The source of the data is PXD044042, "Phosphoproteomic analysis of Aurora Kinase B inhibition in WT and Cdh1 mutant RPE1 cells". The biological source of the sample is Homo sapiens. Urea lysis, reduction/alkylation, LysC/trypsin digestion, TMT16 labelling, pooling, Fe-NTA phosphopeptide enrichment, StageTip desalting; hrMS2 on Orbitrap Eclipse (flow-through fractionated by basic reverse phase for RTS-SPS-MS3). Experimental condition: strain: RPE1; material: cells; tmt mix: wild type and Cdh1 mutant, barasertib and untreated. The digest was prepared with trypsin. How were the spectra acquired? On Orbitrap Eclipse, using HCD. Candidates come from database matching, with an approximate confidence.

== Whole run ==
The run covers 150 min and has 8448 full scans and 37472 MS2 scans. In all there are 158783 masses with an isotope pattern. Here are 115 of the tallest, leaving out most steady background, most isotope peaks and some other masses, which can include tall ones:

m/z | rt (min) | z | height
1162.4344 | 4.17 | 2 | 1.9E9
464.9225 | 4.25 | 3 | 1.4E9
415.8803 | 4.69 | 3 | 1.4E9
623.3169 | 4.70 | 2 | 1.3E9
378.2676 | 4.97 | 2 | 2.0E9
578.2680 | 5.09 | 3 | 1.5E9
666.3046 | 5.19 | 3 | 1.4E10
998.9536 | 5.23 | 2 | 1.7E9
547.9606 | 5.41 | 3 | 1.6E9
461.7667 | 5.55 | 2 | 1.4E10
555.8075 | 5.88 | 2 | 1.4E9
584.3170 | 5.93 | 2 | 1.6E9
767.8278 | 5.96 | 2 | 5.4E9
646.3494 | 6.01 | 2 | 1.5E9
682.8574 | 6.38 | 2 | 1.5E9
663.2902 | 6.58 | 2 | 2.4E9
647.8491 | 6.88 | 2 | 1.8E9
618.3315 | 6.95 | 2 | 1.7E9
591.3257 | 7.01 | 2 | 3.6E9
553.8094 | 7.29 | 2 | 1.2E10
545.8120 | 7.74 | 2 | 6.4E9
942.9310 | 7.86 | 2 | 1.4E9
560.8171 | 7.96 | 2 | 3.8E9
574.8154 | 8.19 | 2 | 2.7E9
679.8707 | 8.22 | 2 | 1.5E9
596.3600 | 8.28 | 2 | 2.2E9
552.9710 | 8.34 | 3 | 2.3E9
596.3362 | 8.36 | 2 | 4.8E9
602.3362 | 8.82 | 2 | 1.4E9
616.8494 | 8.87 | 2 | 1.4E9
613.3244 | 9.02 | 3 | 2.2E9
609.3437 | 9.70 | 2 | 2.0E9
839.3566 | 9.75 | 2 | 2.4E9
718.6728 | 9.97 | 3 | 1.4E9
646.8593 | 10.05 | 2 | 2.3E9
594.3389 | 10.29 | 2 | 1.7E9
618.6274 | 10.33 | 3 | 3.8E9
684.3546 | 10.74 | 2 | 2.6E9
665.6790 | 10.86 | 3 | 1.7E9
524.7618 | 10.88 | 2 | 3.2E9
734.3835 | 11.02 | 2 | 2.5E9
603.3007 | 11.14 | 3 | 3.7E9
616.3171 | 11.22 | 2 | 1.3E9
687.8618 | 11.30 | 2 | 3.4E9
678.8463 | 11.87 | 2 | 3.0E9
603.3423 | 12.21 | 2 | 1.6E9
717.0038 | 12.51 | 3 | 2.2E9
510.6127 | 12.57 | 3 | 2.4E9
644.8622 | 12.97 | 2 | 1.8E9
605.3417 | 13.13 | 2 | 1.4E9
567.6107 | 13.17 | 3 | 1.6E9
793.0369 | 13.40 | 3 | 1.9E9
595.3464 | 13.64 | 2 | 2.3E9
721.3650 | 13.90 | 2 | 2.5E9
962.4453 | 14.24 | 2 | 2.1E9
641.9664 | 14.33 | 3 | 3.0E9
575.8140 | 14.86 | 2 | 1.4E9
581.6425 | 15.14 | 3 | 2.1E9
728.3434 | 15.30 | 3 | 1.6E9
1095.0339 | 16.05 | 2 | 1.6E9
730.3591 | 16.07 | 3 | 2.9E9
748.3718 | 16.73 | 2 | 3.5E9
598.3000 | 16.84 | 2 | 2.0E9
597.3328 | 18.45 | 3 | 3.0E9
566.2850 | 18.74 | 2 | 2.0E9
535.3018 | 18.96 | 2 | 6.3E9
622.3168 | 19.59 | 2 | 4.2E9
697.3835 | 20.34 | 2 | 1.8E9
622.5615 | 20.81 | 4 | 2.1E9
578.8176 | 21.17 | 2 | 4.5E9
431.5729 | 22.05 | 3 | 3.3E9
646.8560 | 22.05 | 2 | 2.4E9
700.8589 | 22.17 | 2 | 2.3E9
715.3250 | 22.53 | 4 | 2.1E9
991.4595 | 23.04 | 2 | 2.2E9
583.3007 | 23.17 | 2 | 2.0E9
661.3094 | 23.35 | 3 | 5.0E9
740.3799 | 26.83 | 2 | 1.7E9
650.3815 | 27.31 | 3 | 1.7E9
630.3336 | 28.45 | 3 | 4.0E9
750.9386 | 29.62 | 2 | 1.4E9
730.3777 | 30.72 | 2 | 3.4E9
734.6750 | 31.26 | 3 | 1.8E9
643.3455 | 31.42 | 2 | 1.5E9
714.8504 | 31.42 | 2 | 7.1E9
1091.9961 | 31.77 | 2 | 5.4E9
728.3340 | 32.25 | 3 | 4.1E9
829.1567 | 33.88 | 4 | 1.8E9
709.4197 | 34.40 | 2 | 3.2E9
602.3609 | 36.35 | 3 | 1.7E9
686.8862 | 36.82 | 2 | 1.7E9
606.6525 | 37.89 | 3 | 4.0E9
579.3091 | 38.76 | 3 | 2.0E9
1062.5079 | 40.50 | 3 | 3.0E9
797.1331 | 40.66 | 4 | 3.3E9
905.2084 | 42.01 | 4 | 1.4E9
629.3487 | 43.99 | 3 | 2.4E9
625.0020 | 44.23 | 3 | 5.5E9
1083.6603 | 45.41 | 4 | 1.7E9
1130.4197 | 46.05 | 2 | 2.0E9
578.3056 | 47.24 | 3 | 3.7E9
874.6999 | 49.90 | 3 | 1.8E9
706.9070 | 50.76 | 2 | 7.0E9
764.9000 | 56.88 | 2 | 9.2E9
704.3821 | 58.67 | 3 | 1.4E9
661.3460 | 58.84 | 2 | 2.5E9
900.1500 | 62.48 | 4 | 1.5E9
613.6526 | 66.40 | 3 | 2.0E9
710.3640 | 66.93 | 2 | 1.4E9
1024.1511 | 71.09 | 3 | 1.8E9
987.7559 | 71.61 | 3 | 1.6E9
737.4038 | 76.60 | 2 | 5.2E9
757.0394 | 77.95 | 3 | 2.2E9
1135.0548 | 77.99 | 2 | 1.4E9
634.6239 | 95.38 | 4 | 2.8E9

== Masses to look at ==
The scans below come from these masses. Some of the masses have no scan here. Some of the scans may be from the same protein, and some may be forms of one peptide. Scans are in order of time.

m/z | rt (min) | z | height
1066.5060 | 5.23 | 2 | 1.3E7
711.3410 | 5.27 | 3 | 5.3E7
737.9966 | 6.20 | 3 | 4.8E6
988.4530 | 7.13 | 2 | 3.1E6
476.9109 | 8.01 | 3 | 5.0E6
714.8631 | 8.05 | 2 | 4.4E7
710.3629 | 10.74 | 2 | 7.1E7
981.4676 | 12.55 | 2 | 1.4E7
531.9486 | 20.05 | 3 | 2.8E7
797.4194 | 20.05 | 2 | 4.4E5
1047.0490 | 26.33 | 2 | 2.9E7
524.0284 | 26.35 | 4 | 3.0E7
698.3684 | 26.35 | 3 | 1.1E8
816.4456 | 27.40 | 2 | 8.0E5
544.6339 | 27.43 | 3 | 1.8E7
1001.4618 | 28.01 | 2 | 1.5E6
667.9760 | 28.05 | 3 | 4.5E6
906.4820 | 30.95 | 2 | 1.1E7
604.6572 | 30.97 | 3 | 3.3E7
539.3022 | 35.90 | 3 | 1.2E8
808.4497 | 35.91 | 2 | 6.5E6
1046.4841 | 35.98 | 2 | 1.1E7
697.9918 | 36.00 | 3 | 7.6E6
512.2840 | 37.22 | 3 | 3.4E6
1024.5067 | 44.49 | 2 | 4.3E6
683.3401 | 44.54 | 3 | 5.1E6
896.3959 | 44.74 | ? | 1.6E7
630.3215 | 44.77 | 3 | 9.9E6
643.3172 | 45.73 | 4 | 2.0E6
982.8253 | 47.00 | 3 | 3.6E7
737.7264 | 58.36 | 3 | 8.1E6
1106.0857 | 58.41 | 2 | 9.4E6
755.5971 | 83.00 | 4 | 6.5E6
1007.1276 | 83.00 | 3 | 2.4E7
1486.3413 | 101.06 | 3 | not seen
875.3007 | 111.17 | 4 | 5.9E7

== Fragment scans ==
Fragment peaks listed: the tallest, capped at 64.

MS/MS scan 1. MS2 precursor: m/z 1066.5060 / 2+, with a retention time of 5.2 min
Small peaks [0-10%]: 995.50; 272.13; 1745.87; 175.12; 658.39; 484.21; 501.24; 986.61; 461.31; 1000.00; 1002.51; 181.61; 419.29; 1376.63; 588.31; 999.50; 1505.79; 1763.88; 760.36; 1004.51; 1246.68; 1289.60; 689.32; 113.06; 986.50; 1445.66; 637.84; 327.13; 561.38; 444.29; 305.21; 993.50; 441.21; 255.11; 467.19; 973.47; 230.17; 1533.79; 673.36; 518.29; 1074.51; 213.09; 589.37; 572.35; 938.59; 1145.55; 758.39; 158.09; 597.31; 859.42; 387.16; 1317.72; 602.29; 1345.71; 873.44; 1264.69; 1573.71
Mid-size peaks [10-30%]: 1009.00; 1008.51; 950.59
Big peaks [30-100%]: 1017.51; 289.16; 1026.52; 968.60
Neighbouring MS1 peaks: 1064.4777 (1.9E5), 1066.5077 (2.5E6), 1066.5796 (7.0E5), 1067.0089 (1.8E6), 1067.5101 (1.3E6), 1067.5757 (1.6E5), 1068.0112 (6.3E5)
Top hit: (+304.21)-RQS(+79.97)SGSATNVASTPDNR
Certainty: confident
Protein: CLIP-associating protein 1 (CLASP1, Q7Z460)
Labelled peaks:
1017.51 parent-H3PO4²⁺
289.16 y2
272.13 y2-NH3
1745.87 b15-H3PO4
175.12 y1
658.39 b3-H3PO4
484.21 y4-NH3
501.24 y4
461.31 b1
1376.63 y14
588.31 b9-H3PO4²⁺
760.36 y7
1289.60 y13
689.32 y6
1445.66 y15-H3PO4
637.84 b10-H3PO4²⁺
327.13 internal-PDN
561.38 a2
305.21 whole tag
973.47 y9
1533.79 b13-H3PO4
673.36 b11-H3PO4²⁺
1074.51 y10
213.09 internal-PD
589.37 b2
572.35 b2-NH3
1145.55 y11
158.09 y1-NH3
859.42 y8
387.16 y3-NH3
602.29 y5
1345.71 b11-H3PO4
873.44 b15-H3PO4²⁺
1573.71 y16-H3PO4

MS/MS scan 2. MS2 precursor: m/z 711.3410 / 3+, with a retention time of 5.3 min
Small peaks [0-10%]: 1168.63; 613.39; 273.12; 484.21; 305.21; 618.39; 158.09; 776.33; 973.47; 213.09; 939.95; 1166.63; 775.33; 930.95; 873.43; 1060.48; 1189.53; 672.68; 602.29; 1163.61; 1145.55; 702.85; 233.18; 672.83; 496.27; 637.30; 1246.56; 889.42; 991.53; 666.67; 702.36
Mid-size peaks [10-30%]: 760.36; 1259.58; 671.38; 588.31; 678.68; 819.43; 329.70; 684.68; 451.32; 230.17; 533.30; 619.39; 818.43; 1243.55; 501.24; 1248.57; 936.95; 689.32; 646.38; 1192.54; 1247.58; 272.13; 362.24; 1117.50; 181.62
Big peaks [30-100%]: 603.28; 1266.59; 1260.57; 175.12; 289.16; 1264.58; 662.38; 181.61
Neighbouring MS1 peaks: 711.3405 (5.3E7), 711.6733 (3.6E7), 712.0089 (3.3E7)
The same neutral mass as scan 1, in a different charge state and at about the same time. Shared peaks include scan 1's y1, y2, y4, y5, y6, y7, y9 and y11.
Top hit: (+304.21)-RQS(+79.97)SGSATNVASTPDNR
Certainty: fairly confident
Other candidates: (+304.21)-RQSSGS(+79.97)ATNVASTPDNR (doubtful); (+304.21)-RQSS(+79.97)GSATNVASTPDNR (doubtful)
The fragments leave the site open.
Protein: CLIP-associating protein 1 (CLASP1, Q7Z460)
Labelled peaks (best match):
175.12 y1
289.16 y2
760.36 y7
588.31 b9-H3PO4²⁺
678.68 parent-H3PO4³⁺
329.70 b3-H3PO4²⁺
501.24 y4
689.32 y6
272.13 y2-NH3
484.21 y4-NH3
305.21 whole tag
158.09 y1-NH3
973.47 y9
873.43 b15-H3PO4²⁺
602.29 y5
1145.55 y11
637.30 b9²⁺

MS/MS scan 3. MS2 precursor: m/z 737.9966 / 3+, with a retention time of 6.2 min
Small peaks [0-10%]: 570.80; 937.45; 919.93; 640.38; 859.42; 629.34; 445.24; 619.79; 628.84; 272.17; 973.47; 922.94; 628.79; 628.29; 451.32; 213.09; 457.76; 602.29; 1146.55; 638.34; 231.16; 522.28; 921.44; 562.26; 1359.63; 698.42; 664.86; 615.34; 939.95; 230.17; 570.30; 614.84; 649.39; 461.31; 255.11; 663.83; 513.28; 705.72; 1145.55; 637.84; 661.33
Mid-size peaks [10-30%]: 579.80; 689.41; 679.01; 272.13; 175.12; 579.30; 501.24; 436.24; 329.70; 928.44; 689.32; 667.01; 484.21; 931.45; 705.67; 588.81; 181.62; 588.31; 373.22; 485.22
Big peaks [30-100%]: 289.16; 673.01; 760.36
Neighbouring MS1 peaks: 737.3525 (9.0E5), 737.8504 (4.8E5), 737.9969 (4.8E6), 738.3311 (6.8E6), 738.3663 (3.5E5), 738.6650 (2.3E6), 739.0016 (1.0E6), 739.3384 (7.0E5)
Compared with scan 2, this peptide measures about 79.97 Da heavier. Recurring here: that scan's y1, y2, y4, y5, y6, y7, y9 and y11.
Top hit: (+304.21)-RQS(+79.97)SGS(+79.97)ATNVASTPDNR
Certainty: fairly confident
Other candidates: (+304.21)-RQS(+79.97)SGSAT(+79.97)NVASTPDNR (doubtful); (+304.21)-RQS(+79.97)S(+79.97)GSATNVASTPDNR (doubtful)
The fragments leave the site open.
Protein: CLIP-associating protein 1 (CLASP1, Q7Z460)
Labelled peaks (best match):
289.16 y2
760.36 y7
272.13 y2-NH3
175.12 y1
501.24 y4
329.70 b3-H3PO4²⁺
689.32 y6
484.21 y4-NH3
373.22 b4-H3PO4²⁺
485.22 b6-H3PO4²⁺
859.42 y8
973.47 y9
628.79 b9-H3PO4²⁺ M+1
628.29 b9-H3PO4²⁺
602.29 y5
1146.55 y11 M+1
231.16 b1²⁺
461.31 b1
1145.55 y11

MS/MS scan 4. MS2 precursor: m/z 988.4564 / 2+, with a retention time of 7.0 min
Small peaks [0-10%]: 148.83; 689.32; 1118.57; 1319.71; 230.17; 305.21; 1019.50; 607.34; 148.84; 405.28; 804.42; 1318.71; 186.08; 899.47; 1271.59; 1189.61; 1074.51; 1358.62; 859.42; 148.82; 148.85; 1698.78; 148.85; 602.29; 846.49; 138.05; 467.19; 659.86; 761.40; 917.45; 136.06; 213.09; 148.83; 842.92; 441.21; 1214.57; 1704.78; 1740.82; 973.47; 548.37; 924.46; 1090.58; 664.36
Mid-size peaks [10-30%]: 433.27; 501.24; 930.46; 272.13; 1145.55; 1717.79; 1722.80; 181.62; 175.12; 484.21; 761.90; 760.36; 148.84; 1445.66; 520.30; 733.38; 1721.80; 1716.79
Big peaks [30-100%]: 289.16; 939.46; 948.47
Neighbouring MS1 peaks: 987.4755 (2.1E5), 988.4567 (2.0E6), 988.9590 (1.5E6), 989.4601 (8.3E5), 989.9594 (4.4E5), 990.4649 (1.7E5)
Against scan 1, the neutral mass is about 156.10 Da lighter. Shared peaks include scan 1's y4, y5, y6, y7, y8, y9, y10 and y11. Moved by the same mass: scan 1's b2 to 433.27 (b1 here).
Top hit: (+304.21)-QSSGS(+79.97)ATNVASTPDNR
Certainty: confident
Protein: CLIP-associating protein 1 (CLASP1, Q7Z460)
Labelled peaks:
289.16 y2
939.46 parent-H3PO4²⁺
433.27 b1
501.24 y4
272.13 y2-NH3
1145.55 y11
175.12 y1
484.21 y4-NH3
760.36 y7
1445.66 y15-H3PO4
520.30 b2
733.38 b5-H3PO4
689.32 y6
1118.57 b9-H3PO4
305.21 whole tag
1019.50 b8-H3PO4
607.34 b3
405.28 a1
804.42 b6-H3PO4
1271.59 y13-H3PO4
1189.61 b10-H3PO4
1074.51 y10
1358.62 y14-H3PO4
859.42 y8
602.29 y5
213.09 internal-PD
1214.57 y12-H3PO4
973.47 y9
664.36 b4

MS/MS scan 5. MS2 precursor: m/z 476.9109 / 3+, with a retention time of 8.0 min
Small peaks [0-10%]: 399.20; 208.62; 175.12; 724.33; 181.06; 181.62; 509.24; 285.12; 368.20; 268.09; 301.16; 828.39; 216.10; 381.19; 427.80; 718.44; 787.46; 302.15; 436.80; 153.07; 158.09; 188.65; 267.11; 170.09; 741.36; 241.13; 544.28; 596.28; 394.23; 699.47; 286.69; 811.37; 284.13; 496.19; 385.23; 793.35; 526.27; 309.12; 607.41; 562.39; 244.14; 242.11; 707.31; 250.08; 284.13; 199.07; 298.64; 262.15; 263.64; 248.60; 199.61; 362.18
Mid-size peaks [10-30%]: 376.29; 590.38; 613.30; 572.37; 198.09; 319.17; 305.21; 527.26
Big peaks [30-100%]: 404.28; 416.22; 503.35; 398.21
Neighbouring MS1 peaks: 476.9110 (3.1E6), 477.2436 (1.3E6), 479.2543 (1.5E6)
Top hit: (+304.21)-VVSQS(+79.97)QPGSR
Certainty: confident
Protein: a variant or close relative of CLIP-associating protein 1 (CLASP1, Q7Z460)
Labelled peaks:
404.28 b1
416.22 y4
503.35 b2
398.21 y4-H2O
376.29 a1
590.38 b3
613.30 y6-H3PO4
572.37 b3-H2O
198.09 internal-SQ-H2O
319.17 y3
305.21 whole tag
527.26 y5-NH3
399.20 y4-NH3
208.62 y4²⁺
175.12 y1
301.16 y3-H2O
828.39 y8-H3PO4
216.10 internal-SQ
718.44 b4
787.46 b5-H3PO4
302.15 y3-NH3
158.09 y1-NH3
741.36 y7-H3PO4
544.28 y5
526.27 y5-H2O
562.39 a3
244.14 y2-H2O
242.11 internal-PGS
262.15 y2
263.64 y5-H2O²⁺
199.61 y4-H2O²⁺

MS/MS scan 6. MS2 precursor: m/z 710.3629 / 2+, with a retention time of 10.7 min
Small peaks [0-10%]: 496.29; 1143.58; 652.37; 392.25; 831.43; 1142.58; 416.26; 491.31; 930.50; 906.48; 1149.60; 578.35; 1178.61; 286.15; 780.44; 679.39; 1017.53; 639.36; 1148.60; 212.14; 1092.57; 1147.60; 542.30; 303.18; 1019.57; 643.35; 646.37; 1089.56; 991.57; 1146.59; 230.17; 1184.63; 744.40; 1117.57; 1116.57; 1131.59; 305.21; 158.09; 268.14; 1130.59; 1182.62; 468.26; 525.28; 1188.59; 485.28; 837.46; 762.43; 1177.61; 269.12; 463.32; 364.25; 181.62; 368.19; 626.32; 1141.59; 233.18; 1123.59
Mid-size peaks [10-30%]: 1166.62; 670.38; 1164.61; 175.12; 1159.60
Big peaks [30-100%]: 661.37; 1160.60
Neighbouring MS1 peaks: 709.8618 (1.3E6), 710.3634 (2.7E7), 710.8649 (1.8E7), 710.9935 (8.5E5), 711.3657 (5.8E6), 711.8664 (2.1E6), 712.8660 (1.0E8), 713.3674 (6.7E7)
Top hit: (+304.21)-SVSTTGS(+79.97)LQR
Certainty: confident
Protein: CLIP-associating protein 1 (CLASP1, Q7Z460)
Labelled peaks:
661.37 parent-H3PO4²⁺
175.12 y1
392.25 b1
831.43 y8-H3PO4
416.26 y3
491.31 b2
930.50 y9-H3PO4
906.48 b7-H3PO4
578.35 b3
286.15 y2-NH3
780.44 b5
679.39 b4
542.30 y5-H3PO4
303.18 y2
1019.57 b8-H3PO4
643.35 y6-H3PO4
744.40 y7-H3PO4
305.21 whole tag
158.09 y1-NH3
485.28 y4-H3PO4
837.46 b6
762.43 b5-H2O
463.32 a2
364.25 a1

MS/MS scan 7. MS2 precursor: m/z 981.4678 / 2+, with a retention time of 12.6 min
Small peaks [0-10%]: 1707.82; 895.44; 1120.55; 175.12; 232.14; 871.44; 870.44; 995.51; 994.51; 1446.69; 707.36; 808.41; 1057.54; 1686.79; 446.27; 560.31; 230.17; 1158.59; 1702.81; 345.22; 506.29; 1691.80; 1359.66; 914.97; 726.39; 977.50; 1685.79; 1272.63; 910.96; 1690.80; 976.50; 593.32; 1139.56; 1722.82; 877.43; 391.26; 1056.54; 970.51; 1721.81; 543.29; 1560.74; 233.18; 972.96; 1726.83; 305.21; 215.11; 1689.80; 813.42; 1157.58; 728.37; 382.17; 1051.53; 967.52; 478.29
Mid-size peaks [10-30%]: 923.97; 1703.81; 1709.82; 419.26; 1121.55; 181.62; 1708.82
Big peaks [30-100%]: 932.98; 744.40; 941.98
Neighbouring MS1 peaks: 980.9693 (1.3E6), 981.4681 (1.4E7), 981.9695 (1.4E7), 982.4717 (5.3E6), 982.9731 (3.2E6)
Top hit: (+304.21)-NSSNTSVGS(+79.97)PSNTIGR
Certainty: confident
Protein: CLIP-associating protein 1 (CLASP1, Q7Z460)
Labelled peaks:
744.40 y7
419.26 b1
895.44 b6
1120.55 b9-H3PO4
175.12 y1
232.14 y2
871.44 y9-H3PO4 M+1
870.44 y9-H3PO4
995.51 b7 M+1
994.51 b7
707.36 b4
808.41 b5
446.27 y4
560.31 y5
345.22 y3
506.29 b2
726.39 y7-H2O
977.50 b7-H2O M+1
976.50 b7-H2O
593.32 b3
877.43 b6-H2O
391.26 a1
1056.54 y11-H3PO4
543.29 y5-NH3
305.21 whole tag
215.11 y2-NH3
813.42 y8-H3PO4
1157.58 y12-H3PO4
1051.53 b8
478.29 a2

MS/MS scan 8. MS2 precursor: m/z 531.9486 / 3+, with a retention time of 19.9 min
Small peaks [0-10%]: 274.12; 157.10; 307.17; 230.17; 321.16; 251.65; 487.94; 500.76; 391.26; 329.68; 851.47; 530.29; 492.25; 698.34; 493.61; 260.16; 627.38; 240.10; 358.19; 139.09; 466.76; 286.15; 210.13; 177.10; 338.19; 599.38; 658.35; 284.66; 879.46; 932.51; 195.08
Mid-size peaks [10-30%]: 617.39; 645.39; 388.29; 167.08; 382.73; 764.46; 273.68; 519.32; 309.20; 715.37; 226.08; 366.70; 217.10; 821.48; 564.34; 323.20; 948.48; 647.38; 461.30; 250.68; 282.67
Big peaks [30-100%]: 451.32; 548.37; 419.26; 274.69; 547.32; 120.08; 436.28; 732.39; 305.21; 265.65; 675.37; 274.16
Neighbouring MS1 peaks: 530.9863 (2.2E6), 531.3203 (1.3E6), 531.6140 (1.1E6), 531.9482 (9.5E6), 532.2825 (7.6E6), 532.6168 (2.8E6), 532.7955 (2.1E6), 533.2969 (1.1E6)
Top hit: (+304.21)-NQQGFS(+79.97)PK(+304.21)
Certainty: confident
Protein: Kinesin-like protein KIF15 (KIF15, Q9NS87)
Labelled peaks:
451.32 y1
548.37 y2
419.26 b1
274.69 y2²⁺
547.32 b2
120.08 imm F
732.39 b4
305.21 whole tag
675.37 b3
617.39 y3-H3PO4
382.73 y4-H3PO4²⁺
764.46 y4-H3PO4
519.32 a2
309.20 y3-H3PO4²⁺
715.37 y3
821.48 y5-H3PO4
948.48 b6-H3PO4
647.38 a3
391.26 a1
851.47 a5
530.29 b2-NH3
698.34 y3-NH3
358.19 y3²⁺
658.35 b3-NH3
879.46 b5

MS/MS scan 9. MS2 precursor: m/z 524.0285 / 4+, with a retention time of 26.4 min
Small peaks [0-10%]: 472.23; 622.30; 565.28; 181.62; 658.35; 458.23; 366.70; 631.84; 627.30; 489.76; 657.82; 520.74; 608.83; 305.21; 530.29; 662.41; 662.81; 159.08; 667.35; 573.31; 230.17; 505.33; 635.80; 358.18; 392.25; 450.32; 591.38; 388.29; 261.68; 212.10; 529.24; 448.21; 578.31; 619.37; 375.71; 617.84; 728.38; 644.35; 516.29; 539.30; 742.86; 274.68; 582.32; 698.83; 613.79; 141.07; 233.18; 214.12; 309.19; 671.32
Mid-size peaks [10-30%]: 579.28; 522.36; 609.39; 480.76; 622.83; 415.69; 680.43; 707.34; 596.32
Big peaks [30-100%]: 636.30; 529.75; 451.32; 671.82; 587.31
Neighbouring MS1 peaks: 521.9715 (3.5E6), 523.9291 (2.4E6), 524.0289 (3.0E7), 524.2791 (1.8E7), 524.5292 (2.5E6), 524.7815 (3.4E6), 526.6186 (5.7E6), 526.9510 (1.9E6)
Top hit: (+304.21)-SRS(+79.97)DIDVNAAASAK(+304.21)
Certainty: fairly confident
Protein: CLIP-associating protein 1 (CLASP1, Q7Z460)
Labelled peaks:
636.30 b8²⁺
529.75 b6²⁺
451.32 y1
671.82 b9²⁺
587.31 b8-H3PO4²⁺
579.28 b7²⁺
522.36 y2
609.39 y3
480.76 b6-H3PO4²⁺
622.83 b9-H3PO4²⁺
415.69 b4²⁺
680.43 y4
707.34 b10²⁺
472.23 b5²⁺
658.35 b10-H3PO4²⁺
366.70 b4-H3PO4²⁺
627.30 b8-H2O²⁺
520.74 b6-H2O²⁺
305.21 whole tag
530.29 b7-H3PO4²⁺
662.41 y4-H2O
662.81 b9-H2O²⁺
159.08 internal-AS
505.33 y2-NH3
358.18 b3²⁺
392.25 b1
591.38 y3-H2O
261.68 y2²⁺
742.86 b11²⁺
274.68 b2²⁺
698.83 b10-NH3²⁺
141.07 internal-AS-H2O
214.12 internal-VN
309.19 b3-H3PO4²⁺

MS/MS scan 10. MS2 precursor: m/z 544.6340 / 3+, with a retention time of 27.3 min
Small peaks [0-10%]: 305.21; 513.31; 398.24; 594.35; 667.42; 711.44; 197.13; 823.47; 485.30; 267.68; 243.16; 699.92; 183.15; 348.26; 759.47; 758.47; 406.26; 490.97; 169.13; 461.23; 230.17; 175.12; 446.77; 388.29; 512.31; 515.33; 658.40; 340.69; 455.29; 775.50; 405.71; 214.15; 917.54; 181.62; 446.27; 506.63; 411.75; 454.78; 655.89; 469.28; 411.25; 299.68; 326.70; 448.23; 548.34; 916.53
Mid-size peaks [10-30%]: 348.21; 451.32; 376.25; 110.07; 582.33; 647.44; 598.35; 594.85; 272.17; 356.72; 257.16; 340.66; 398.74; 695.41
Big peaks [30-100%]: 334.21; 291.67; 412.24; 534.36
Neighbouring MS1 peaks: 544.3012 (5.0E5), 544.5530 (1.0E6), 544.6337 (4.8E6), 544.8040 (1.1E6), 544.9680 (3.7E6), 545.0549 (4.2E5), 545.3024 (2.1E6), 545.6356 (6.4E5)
Top hit: (+304.21)-AHS(+79.97)IQIM(+15.99)K(+304.21)
Certainty: confident
Protein: Large ribosomal subunit protein eL20 (RPL18A, Q02543)
Labelled peaks:
291.67 b3-H3PO4²⁺
412.24 b5-H3PO4²⁺
534.36 y2-CH4SO
348.21 b4-H3PO4²⁺
451.32 y1
376.25 b1
110.07 imm H
582.33 b3-H3PO4
647.44 y3-CH4SO
598.35 y2
257.16 b2²⁺
340.66 b3²⁺
695.41 b4-H3PO4
305.21 whole tag
513.31 b2
711.44 y3
823.47 b5-H3PO4
267.68 y2-CH4SO²⁺
348.26 a1
461.23 b5²⁺
775.50 y4-CH4SO
299.68 y2²⁺

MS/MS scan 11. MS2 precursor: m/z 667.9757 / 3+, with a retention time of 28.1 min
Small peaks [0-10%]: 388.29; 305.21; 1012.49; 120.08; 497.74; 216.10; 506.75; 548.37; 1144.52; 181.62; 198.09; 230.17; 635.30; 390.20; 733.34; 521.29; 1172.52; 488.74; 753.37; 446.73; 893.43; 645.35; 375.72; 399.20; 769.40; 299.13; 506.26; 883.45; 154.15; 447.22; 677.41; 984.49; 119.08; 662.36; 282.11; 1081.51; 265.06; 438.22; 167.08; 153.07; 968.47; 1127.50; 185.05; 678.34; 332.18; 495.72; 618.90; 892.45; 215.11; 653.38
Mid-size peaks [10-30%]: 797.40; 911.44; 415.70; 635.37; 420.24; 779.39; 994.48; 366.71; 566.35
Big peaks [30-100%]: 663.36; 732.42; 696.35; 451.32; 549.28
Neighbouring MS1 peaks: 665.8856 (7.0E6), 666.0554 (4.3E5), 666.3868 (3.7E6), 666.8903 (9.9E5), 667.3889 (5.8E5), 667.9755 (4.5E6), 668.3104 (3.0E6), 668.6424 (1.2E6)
Top hit: (+304.21)-DEFTNTC(+57.02)PS(+79.97)DK(+304.21)
Certainty: confident
Protein: Chloride intracellular channel protein 4 (CLIC4, Q9Y696)
Labelled peaks:
732.42 y4-H3PO4
696.35 b3
451.32 y1
549.28 b2
797.40 b4
911.44 b5
415.70 y4²⁺
635.37 y3-H3PO4
420.24 b1
779.39 b4-H2O
994.48 b6-H2O
366.71 y4-H3PO4²⁺
566.35 y2
305.21 whole tag
1012.49 b6
120.08 imm F
216.10 internal-TN
1144.52 a7
198.09 internal-TN-H2O
733.34 y3
521.29 a2
1172.52 b7
446.73 y5-H3PO4²⁺
893.43 b5-H2O
769.40 a4
883.45 a5
984.49 a6
265.06 internal-PS(+79.97)
678.34 b3-H2O
495.72 y5²⁺
892.45 y5-H3PO4

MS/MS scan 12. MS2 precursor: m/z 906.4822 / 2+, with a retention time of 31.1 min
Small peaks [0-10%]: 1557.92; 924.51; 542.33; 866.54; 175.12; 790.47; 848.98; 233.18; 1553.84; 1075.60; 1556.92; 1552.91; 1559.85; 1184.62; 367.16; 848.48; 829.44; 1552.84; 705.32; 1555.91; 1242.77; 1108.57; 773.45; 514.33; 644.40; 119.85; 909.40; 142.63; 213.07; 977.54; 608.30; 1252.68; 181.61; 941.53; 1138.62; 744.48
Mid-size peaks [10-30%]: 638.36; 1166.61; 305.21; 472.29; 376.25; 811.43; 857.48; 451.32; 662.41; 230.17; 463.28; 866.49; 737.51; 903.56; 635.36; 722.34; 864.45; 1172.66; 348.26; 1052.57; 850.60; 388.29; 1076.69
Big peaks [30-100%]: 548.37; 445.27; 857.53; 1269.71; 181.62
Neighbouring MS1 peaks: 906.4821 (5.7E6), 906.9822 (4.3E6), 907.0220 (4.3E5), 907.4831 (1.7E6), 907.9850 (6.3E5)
Top hit: (+304.21)-AS(+79.97)PPGDLQNPK(+304.21)
Certainty: confident
Protein: DNA fragmentation factor subunit alpha (DFFA, O00273)
Labelled peaks:
548.37 y2
445.27 b2-H3PO4
1269.71 y9
1166.61 b9-H3PO4
305.21 whole tag
376.25 b1
811.43 b6-H3PO4
451.32 y1
662.41 y3
903.56 y5
635.36 y9²⁺
1172.66 y8
348.26 a1
1052.57 b8-H3PO4
924.51 b7-H3PO4
542.33 b3-H3PO4
790.47 y4
1075.60 y7
367.16 internal-PPGD
773.45 y4-NH3
644.40 y3-H2O
909.40 b6
608.30 internal-PPGDLQ
1252.68 y9-NH3

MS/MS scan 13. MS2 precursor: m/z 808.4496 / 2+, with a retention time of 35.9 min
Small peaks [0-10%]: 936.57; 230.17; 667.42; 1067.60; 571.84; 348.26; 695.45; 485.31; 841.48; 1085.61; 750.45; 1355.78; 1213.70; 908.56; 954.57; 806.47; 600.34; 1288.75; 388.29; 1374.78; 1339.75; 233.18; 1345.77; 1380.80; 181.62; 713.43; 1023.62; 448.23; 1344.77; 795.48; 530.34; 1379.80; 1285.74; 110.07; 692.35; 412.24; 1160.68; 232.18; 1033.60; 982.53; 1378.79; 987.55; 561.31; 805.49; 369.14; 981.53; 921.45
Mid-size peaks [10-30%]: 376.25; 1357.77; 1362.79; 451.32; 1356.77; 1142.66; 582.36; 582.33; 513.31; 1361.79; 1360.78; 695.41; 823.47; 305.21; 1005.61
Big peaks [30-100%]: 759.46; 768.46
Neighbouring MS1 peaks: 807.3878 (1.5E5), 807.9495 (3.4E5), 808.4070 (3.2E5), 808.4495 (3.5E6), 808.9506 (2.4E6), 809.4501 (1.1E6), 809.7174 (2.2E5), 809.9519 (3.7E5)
Relative to scan 10, the neutral mass is about 16.00 Da lighter. The peaks in common include that scan's b1, b2 and y1. Moved by the same mass: scan 10's y2 to 582.36, y3 to 695.45.
Top hit: (+304.21)-AHS(+79.97)IQIMK(+304.21)
Certainty: confident
Protein: Large ribosomal subunit protein eL20 (RPL18A, Q02543)
Labelled peaks:
759.46 parent-H3PO4²⁺
376.25 b1
451.32 y1
1142.66 y7-H3PO4
582.36 y2
582.33 b3-H3PO4
513.31 b2
695.41 b4-H3PO4
823.47 b5-H3PO4
305.21 whole tag
1005.61 y6-H3PO4
936.57 b6-H3PO4
1067.60 b7-H3PO4
571.84 y7-H3PO4²⁺
348.26 a1
695.45 y3
485.31 a2
806.47 y4-NH3
110.07 imm H
412.24 b5-H3PO4²⁺
805.49 y4-H2O
921.45 b5

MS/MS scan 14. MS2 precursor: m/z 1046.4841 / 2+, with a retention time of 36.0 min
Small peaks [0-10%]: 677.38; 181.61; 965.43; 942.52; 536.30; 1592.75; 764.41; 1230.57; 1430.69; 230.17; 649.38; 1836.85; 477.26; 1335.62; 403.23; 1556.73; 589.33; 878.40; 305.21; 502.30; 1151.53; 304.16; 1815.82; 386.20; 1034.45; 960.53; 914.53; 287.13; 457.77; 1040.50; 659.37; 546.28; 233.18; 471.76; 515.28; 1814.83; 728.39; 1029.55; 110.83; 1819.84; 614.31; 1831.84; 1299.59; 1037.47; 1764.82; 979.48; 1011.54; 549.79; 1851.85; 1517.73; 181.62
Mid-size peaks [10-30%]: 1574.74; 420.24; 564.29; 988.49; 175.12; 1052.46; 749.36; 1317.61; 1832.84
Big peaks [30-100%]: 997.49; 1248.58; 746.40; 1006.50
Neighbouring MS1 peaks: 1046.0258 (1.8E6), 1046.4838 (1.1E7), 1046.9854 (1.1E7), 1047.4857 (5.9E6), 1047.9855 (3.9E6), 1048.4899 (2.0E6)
Top hit: (+304.21)-DGSIS(+79.97)PVSSEC(+57.02)SVVER
Certainty: confident
Protein: Zinc finger and BTB domain-containing protein 44 (ZBTB44, Q8NCP5)
Labelled peaks:
997.49 parent-H3PO4²⁺
1248.58 y11
746.40 b5-H3PO4
1574.74 y15-H3PO4
420.24 b1
564.29 b3
175.12 y1
1052.46 y9
749.36 y6
1317.61 y12-H3PO4
677.38 b4
965.43 y8
942.52 b7-H3PO4
536.30 a3
1230.57 y11-H2O
1430.69 y13-H3PO4
649.38 a4
477.26 b2
403.23 y3
589.33 y5
878.40 y7
305.21 whole tag
502.30 y4
1151.53 y10
304.16 y2
386.20 y3-NH3
1034.45 y9-H2O
287.13 y2-NH3
1040.50 b7
659.37 b4-H2O
546.28 b3-H2O
1029.55 b8-H3PO4
1037.47 parent-H2O²⁺
1517.73 y14-H3PO4

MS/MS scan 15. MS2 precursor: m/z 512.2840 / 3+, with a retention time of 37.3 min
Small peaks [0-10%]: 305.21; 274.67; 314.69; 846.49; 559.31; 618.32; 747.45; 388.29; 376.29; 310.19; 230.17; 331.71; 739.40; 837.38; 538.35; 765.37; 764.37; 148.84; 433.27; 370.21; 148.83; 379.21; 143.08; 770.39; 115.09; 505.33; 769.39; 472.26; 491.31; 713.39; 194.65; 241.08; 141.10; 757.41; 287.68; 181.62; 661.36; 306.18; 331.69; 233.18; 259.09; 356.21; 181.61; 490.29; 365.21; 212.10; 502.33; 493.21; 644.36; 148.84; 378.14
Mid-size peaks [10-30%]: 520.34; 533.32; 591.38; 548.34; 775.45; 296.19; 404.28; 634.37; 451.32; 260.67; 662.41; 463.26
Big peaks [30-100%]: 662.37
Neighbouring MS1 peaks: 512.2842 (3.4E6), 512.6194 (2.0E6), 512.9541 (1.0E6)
Top hit: (+304.21)-VEEIAAS(+79.97)K(+304.21)
Certainty: confident
Protein: Large ribosomal subunit protein eL20 (RPL18A, Q02543)
Labelled peaks:
662.37 b3
520.34 y2-H3PO4
533.32 b2
591.38 y3-H3PO4
775.45 b4
296.19 y3-H3PO4²⁺
404.28 b1
634.37 a3
451.32 y1
260.67 y2-H3PO4²⁺
662.41 y4-H3PO4
305.21 whole tag
846.49 b5
618.32 y2
747.45 a4
376.29 a1
331.71 y4-H3PO4²⁺
143.08 internal-AA
115.09 internal-AA-CO
505.33 a2
241.08 internal-EE-H2O
259.09 internal-EE
644.36 b3-H2O

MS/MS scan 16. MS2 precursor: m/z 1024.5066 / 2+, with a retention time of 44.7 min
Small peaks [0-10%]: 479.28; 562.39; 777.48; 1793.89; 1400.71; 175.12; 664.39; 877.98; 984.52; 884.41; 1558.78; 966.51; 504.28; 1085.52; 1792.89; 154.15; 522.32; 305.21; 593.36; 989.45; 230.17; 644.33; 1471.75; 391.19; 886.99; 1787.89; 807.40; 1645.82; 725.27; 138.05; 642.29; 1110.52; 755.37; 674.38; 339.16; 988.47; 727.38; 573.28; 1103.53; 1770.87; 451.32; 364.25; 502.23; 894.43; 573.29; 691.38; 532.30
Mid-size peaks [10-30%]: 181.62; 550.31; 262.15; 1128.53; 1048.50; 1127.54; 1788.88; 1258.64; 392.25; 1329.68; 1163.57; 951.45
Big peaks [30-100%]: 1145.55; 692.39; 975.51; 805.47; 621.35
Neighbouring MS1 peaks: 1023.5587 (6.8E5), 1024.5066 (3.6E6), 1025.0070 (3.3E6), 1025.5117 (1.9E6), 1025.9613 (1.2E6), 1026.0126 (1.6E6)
Top hit: (+304.21)-SSAAALPPGSYAS(+79.97)LESR
Certainty: confident
Protein: a variant or close relative of CLIP-associating protein 1 (CLASP1, Q7Z460)
Labelled peaks:
1145.55 y11-H3PO4
692.39 b5
975.51 parent-H3PO4²⁺
805.47 b6
621.35 b4
550.31 b3
262.15 y2
1048.50 y10-H3PO4
1258.64 y12-H3PO4
392.25 b1
1329.68 y13-H3PO4
951.45 y9-H3PO4
479.28 b2
777.48 a6
1400.71 y14-H3PO4
175.12 y1
664.39 a5
1558.78 y16-H3PO4
504.28 y4
522.32 a3
305.21 whole tag
593.36 a4
644.33 y6-H3PO4
1471.75 y15-H3PO4
391.19 y3
807.40 y7-H3PO4
674.38 b5-H2O
339.16 internal-PPGS
573.28 y11-H3PO4²⁺
364.25 a1
502.23 internal-PPGSY
894.43 y8-H3PO4
532.30 b3-H2O

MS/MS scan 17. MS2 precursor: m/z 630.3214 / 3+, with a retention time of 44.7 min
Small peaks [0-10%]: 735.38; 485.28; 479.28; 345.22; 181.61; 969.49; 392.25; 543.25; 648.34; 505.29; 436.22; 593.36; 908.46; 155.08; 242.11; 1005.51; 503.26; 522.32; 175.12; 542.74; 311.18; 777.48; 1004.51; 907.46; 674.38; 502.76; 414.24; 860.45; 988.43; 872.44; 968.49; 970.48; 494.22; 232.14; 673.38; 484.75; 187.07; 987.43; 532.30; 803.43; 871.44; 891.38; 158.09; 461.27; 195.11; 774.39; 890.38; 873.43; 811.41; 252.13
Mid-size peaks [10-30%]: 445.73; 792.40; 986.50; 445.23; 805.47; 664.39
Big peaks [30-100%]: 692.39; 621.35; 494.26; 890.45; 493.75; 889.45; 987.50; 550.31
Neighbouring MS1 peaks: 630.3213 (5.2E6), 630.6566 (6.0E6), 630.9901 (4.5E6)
Top hit: (+304.21)-SSAAALPPGSYAS(+79.97)LGR
Certainty: confident
Protein: CLIP-associating protein 1 (CLASP1, Q7Z460)
Labelled peaks:
692.39 b5
621.35 b4
493.75 y10-H3PO4²⁺
889.45 y9-H3PO4
550.31 b3
445.73 y9-H3PO4²⁺ M+1
792.40 y8-H3PO4
986.50 y10-H3PO4
445.23 y9-H3PO4²⁺
805.47 b6
664.39 a5
735.38 y7-H3PO4
485.28 y5-H3PO4
479.28 b2
345.22 y3
392.25 b1
648.34 y6-H3PO4
593.36 a4
155.08 internal-PG
242.11 internal-PGS
522.32 a3
175.12 y1
542.74 y10²⁺
777.48 a6
674.38 b5-H2O
414.24 y4-H3PO4
494.22 y9²⁺
232.14 y2
987.43 y9
532.30 b3-H2O
891.38 y8 M+1
158.09 y1-NH3
461.27 b2-H2O
195.11 internal-PP
890.38 y8
252.13 internal-PPG

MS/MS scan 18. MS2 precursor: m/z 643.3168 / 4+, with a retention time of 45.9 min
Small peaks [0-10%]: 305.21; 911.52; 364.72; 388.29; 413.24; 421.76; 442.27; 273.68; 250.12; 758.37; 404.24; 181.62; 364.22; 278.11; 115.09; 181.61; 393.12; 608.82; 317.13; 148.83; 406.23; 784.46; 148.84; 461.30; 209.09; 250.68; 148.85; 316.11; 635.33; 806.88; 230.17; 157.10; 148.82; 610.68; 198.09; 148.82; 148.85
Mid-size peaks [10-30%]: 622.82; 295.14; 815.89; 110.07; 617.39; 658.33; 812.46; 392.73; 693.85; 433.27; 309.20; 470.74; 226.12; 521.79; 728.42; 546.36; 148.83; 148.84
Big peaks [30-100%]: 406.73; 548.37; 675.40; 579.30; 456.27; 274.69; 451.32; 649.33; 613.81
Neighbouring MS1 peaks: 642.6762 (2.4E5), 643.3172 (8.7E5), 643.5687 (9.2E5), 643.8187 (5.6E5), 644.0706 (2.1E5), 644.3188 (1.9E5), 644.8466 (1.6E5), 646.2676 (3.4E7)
Top hit: (+304.21)-QLEHVMDSAAEDPQS(+79.97)PK(+304.21)
Certainty: confident
Protein: Kinesin-like protein KIF15 (KIF15, Q9NS87)
Labelled peaks:
406.73 b4²⁺
548.37 y2
675.40 b3
579.30 b7²⁺
456.27 b5²⁺
274.69 y2²⁺
451.32 y1
649.33 b9-H2O²⁺
613.81 b8-H2O²⁺
622.82 b8²⁺
815.89 b12²⁺
110.07 imm H
617.39 y3-H3PO4
658.33 b9²⁺
812.46 b4
693.85 b10²⁺
433.27 b1
309.20 y3-H3PO4²⁺
470.74 y5²⁺
226.12 internal-PQ
521.79 b6²⁺
546.36 b2
305.21 whole tag
911.52 b5
421.76 y5-H3PO4²⁺
758.37 b11²⁺
393.12 internal-PQS(+79.97)
784.46 a4
316.11 internal-AED
806.88 b12-H2O²⁺

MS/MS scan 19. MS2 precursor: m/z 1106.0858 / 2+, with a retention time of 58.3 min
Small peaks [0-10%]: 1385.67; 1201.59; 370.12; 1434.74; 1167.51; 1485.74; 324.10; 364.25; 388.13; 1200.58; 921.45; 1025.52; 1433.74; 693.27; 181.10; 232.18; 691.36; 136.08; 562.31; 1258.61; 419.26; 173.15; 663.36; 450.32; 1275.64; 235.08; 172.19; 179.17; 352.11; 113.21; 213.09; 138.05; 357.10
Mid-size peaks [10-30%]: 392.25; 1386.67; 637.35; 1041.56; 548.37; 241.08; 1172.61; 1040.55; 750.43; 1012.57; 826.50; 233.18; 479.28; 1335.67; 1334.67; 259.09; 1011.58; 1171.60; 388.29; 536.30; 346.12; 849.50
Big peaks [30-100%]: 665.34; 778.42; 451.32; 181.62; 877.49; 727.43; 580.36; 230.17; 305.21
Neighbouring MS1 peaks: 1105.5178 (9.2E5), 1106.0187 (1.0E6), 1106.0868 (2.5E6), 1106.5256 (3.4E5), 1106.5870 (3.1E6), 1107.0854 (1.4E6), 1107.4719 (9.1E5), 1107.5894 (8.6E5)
Top hit: (+304.21)-SSGEIVYC(+57.02)GQVFEK(+304.21)
Certainty: confident
Protein: Large ribosomal subunit protein eL20 (RPL18A, Q02543)
Labelled peaks:
665.34 b4
778.42 b5
451.32 y1
877.49 b6
727.43 y3
580.36 y2
305.21 whole tag
392.25 b1
637.35 a4
1041.56 b7 M+1
1040.55 b7
750.43 a5
1012.57 y6 M+1
826.50 y4
479.28 b2
1335.67 y8 M+1
1334.67 y8
1011.58 y6
1171.60 y7
536.30 b3
346.12 internal-C(+57.02)GQ
849.50 a6
1385.67 b10
1201.59 b8 M+1
1434.74 y9 M+1
324.10 internal-YC(+57.02)
364.25 a1
1200.58 b8
1433.74 y9
136.08 imm Y

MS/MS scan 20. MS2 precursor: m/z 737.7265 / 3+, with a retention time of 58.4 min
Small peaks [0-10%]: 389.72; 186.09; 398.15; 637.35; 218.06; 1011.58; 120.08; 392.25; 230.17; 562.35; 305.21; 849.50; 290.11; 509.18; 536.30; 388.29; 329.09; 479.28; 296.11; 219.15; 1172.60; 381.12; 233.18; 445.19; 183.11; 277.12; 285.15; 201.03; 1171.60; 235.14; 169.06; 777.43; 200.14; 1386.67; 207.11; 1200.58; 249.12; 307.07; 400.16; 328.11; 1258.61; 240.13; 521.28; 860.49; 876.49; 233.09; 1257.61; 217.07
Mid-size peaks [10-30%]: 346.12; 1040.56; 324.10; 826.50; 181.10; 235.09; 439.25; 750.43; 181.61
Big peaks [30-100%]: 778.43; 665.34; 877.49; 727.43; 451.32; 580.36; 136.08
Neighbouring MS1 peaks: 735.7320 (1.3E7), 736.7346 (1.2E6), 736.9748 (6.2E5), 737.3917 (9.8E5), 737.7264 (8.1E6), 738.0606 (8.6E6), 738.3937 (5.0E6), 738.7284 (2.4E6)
The same neutral mass as scan 19, at another charge and at about the same time. Recurring here: scan 19's b7, b8, y1, y2, y3, y4, y6 and y7.
Top hit: (+304.21)-SSGEIVYC(+57.02)GQVFEK(+304.21)
Certainty: confident
Protein: Large ribosomal subunit protein eL20 (RPL18A, Q02543)
Labelled peaks:
778.43 b5
665.34 b4
877.49 b6
727.43 y3
451.32 y1
580.36 y2
136.08 imm Y
346.12 internal-C(+57.02)GQ
1040.56 b7
324.10 internal-YC(+57.02)
826.50 y4
750.43 a5
186.09 internal-GQ
637.35 a4
218.06 internal-C(+57.02)G
1011.58 y6
120.08 imm F
392.25 b1
562.35 y2-H2O
305.21 whole tag
849.50 a6
509.18 internal-YC(+57.02)GQ
536.30 b3
479.28 b2
296.11 internal-YC(+57.02)-CO
1172.60 y7 M+1
381.12 internal-YC(+57.02)G
445.19 internal-C(+57.02)GQV
277.12 internal-FE
285.15 internal-GQV
1171.60 y7
1200.58 b8
249.12 internal-FE-CO
1258.61 b9 M+1
1257.61 b9

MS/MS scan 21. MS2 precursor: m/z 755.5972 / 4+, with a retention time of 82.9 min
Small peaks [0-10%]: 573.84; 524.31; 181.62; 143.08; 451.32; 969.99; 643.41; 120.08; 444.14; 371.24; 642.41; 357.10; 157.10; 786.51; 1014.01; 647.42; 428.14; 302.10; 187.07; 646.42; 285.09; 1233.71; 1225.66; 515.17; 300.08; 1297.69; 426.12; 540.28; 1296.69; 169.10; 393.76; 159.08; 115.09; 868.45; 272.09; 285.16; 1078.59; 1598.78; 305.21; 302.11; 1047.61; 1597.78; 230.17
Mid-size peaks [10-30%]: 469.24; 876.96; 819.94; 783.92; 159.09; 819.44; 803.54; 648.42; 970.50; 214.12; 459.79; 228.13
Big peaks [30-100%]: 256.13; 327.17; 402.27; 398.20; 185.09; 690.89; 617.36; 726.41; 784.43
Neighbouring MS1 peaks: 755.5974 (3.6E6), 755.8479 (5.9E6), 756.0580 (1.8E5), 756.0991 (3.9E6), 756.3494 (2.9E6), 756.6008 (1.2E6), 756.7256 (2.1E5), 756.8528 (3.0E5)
Top hit: (+42.01)-AAAAAAAGDS(+79.97)DSWDADAFSVEDPVRK(+304.21)
Certainty: tentative
Other candidates: (+42.01)-AAAAAAAGDSDS(+79.97)WDADAFSVEDPVRK(+304.21) (doubtful)
The fragments leave the site open.
Protein: Eukaryotic translation initiation factor 3 subunit J (EIF3J, O75822)
Labelled peaks (best match):
256.13 b3
327.17 b4
402.27 y4²⁺
398.20 b5
185.09 b2
690.89 y9²⁺
617.36 y8²⁺
726.41 y10²⁺
784.43 y11²⁺ M+1
469.24 b6
876.96 y13²⁺
819.94 y12²⁺ M+1
783.92 y11²⁺
159.09 imm W
819.44 y12²⁺
803.54 y4
970.50 y14²⁺ M+1
214.12 internal-AAA
459.79 y5²⁺
228.13 a3
573.84 y7²⁺
524.31 y6²⁺
143.08 internal-AA
451.32 y1
969.99 y14²⁺
120.08 imm F
157.10 a2
786.51 y4-NH3
302.10 internal-DAD
187.07 internal-DA
1233.71 y8
540.28 b7
393.76 y4-NH3²⁺
159.08 internal-DA-CO
115.09 internal-AA-CO
868.45 y13-NH3²⁺
285.16 internal-AAAA
305.21 whole tag
302.11 internal-WD
1047.61 y6

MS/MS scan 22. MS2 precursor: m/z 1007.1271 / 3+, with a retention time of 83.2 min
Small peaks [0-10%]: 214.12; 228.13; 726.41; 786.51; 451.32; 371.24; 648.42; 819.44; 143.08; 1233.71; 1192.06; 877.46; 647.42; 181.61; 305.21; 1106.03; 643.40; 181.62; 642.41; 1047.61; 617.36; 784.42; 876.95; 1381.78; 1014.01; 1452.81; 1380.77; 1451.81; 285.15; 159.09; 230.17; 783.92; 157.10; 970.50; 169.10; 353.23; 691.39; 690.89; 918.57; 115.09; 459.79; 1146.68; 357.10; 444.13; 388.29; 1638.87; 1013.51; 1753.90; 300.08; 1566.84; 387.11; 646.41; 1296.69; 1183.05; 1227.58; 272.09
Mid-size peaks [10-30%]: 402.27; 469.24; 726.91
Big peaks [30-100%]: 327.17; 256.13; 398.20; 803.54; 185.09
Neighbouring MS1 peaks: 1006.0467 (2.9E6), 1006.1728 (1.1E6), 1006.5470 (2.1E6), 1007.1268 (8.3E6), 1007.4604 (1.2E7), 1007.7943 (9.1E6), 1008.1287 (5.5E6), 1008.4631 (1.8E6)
Top hit: (+42.01)-AAAAAAAGDS(+79.97)DSWDADAFSVEDPVRK(+304.21)
Certainty: fairly confident
Other candidates: (+42.01)-AAAAAAAGDSDS(+79.97)WDADAFSVEDPVRK(+304.21) (doubtful)
The fragments leave the site open.
Protein: Eukaryotic translation initiation factor 3 subunit J (EIF3J, O75822)
Labelled peaks (best match):
327.17 b4
256.13 b3
398.20 b5
803.54 y4
185.09 b2
402.27 y4²⁺
469.24 b6
726.91 y10²⁺ M+1
214.12 internal-AAA
228.13 a3
726.41 y10²⁺
786.51 y4-NH3
451.32 y1
819.44 y12²⁺
143.08 internal-AA
1233.71 y8
877.46 y13²⁺ M+1
305.21 whole tag
1047.61 y6
617.36 y8²⁺
784.42 y11²⁺ M+1
876.95 y13²⁺
1381.78 y9 M+1
1014.01 y15²⁺ M+1
1452.81 y10 M+1
1380.77 y9
1451.81 y10
285.15 internal-AAAA
159.09 imm W
783.92 y11²⁺
157.10 a2
353.23 internal-PVR
691.39 y9²⁺ M+1
690.89 y9²⁺
918.57 y5
115.09 internal-AA-CO
459.79 y5²⁺
1146.68 y7
1013.51 y15²⁺
1566.84 y11

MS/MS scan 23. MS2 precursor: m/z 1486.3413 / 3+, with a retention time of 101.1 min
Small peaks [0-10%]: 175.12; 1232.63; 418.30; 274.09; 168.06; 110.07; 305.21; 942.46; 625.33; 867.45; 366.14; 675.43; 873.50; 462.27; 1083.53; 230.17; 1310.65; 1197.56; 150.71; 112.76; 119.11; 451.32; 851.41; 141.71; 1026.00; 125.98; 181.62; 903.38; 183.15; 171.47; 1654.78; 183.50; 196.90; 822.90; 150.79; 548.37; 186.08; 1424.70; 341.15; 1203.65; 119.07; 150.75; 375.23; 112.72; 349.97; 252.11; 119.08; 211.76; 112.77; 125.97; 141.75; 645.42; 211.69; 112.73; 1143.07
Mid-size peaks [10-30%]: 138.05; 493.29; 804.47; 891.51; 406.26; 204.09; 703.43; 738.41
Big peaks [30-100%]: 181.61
Top hit: (+304.21)-TSPLTSPTNC(+57.02)SHGGLS(+79.97)PSMLDYDTENLNSEEIYSSLR
Certainty: fairly confident
Protein: a variant or close relative of CLIP-associating protein 1 (CLASP1, Q7Z460)
Labelled peaks:
493.29 b2
804.47 b5
891.51 b6
406.26 b1
703.43 b4
738.41 y6
175.12 y1
110.07 imm H
305.21 whole tag
942.46 b16-H3PO4²⁺
625.33 y5
867.45 y7
675.43 a4
873.50 b6-H2O
462.27 y4
1083.53 y9
1310.65 y11
1197.56 y10
851.41 b14²⁺
1654.78 y14
822.90 b13²⁺
1424.70 y12
1203.65 b9
375.23 y3
252.11 internal-HGG

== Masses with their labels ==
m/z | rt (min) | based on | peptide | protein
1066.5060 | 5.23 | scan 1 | (+304.21)-RQS(+79.97)SGSATNVASTPDNR | CLASP1
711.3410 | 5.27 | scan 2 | (+304.21)-RQS(+79.97)SGSATNVASTPDNR (site uncertain) | CLASP1
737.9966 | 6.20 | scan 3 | (+304.21)-RQS(+79.97)SGS(+79.97)ATNVASTPDNR (site uncertain) | CLASP1
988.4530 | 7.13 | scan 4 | (+304.21)-QSSGS(+79.97)ATNVASTPDNR | CLASP1
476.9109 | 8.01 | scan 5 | (+304.21)-VVSQS(+79.97)QPGSR | a variant or close relative of CLASP1
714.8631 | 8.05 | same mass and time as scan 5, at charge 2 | (+304.21)-VVSQS(+79.97)QPGSR | a variant or close relative of CLASP1
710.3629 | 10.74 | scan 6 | (+304.21)-SVSTTGS(+79.97)LQR | CLASP1
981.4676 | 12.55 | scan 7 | (+304.21)-NSSNTSVGS(+79.97)PSNTIGR | CLASP1
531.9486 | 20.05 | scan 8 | (+304.21)-NQQGFS(+79.97)PK(+304.21) | KIF15
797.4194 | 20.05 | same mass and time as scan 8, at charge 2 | (+304.21)-NQQGFS(+79.97)PK(+304.21) | KIF15
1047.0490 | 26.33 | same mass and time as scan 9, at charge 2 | (+304.21)-SRS(+79.97)DIDVNAAASAK(+304.21) | CLASP1
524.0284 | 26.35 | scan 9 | (+304.21)-SRS(+79.97)DIDVNAAASAK(+304.21) | CLASP1
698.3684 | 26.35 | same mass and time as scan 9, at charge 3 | (+304.21)-SRS(+79.97)DIDVNAAASAK(+304.21) | CLASP1
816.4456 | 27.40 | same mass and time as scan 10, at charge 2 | (+304.21)-AHS(+79.97)IQIM(+15.99)K(+304.21) | RPL18A
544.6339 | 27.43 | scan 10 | (+304.21)-AHS(+79.97)IQIM(+15.99)K(+304.21) | RPL18A
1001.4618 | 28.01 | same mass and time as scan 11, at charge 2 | (+304.21)-DEFTNTC(+57.02)PS(+79.97)DK(+304.21) | CLIC4
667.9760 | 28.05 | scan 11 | (+304.21)-DEFTNTC(+57.02)PS(+79.97)DK(+304.21) | CLIC4
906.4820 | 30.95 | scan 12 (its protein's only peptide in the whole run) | (+304.21)-AS(+79.97)PPGDLQNPK(+304.21) | DFFA (rests on one peptide)
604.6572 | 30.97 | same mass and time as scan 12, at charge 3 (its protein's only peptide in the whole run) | (+304.21)-AS(+79.97)PPGDLQNPK(+304.21) | DFFA (rests on one peptide)
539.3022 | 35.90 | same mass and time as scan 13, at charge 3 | (+304.21)-AHS(+79.97)IQIMK(+304.21) | RPL18A
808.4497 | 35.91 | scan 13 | (+304.21)-AHS(+79.97)IQIMK(+304.21) | RPL18A
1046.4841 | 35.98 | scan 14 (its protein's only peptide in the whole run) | (+304.21)-DGSIS(+79.97)PVSSEC(+57.02)SVVER | ZBTB44 (rests on one peptide)
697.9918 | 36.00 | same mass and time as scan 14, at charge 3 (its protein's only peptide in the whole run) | (+304.21)-DGSIS(+79.97)PVSSEC(+57.02)SVVER | ZBTB44 (rests on one peptide)
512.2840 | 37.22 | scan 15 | (+304.21)-VEEIAAS(+79.97)K(+304.21) | RPL18A
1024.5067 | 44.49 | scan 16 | (+304.21)-SSAAALPPGSYAS(+79.97)LESR | a variant or close relative of CLASP1
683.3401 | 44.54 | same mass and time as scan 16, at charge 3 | (+304.21)-SSAAALPPGSYAS(+79.97)LESR | a variant or close relative of CLASP1
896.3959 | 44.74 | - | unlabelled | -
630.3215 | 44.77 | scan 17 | (+304.21)-SSAAALPPGSYAS(+79.97)LGR | CLASP1
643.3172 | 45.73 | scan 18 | (+304.21)-QLEHVMDSAAEDPQS(+79.97)PK(+304.21) | KIF15
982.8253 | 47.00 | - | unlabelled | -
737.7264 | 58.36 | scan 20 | (+304.21)-SSGEIVYC(+57.02)GQVFEK(+304.21) | RPL18A
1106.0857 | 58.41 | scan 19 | (+304.21)-SSGEIVYC(+57.02)GQVFEK(+304.21) | RPL18A
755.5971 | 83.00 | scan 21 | (+42.01)-AAAAAAAGDS(+79.97)DSWDADAFSVEDPVRK(+304.21) (site uncertain) | EIF3J
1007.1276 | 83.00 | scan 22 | (+42.01)-AAAAAAAGDS(+79.97)DSWDADAFSVEDPVRK(+304.21) (site uncertain) | EIF3J
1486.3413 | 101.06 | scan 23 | (+304.21)-TSPLTSPTNC(+57.02)SHGGLS(+79.97)PSMLDYDTENLNSEEIYSSLR | a variant or close relative of CLASP1
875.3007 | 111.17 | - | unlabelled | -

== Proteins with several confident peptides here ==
- Scans 1, 2, 3, 4, 5, 6, 7, 9, 16, 17 and 23: 9 peptides of CLIP-associating protein 1 (CLASP1, Q7Z460) or of its close relatives.
- Scans 8 and 18: 2 peptides of Kinesin-like protein KIF15 (KIF15, Q9NS87). These scans cover residues 563-570 and 1127-1143 of its 1388 residues.
- Scans 10, 13, 15, 19 and 20: 3 peptides of Large ribosomal subunit protein eL20 (RPL18A, Q02543). These scans cover residues 57-70 and 121-136 of its 176 residues.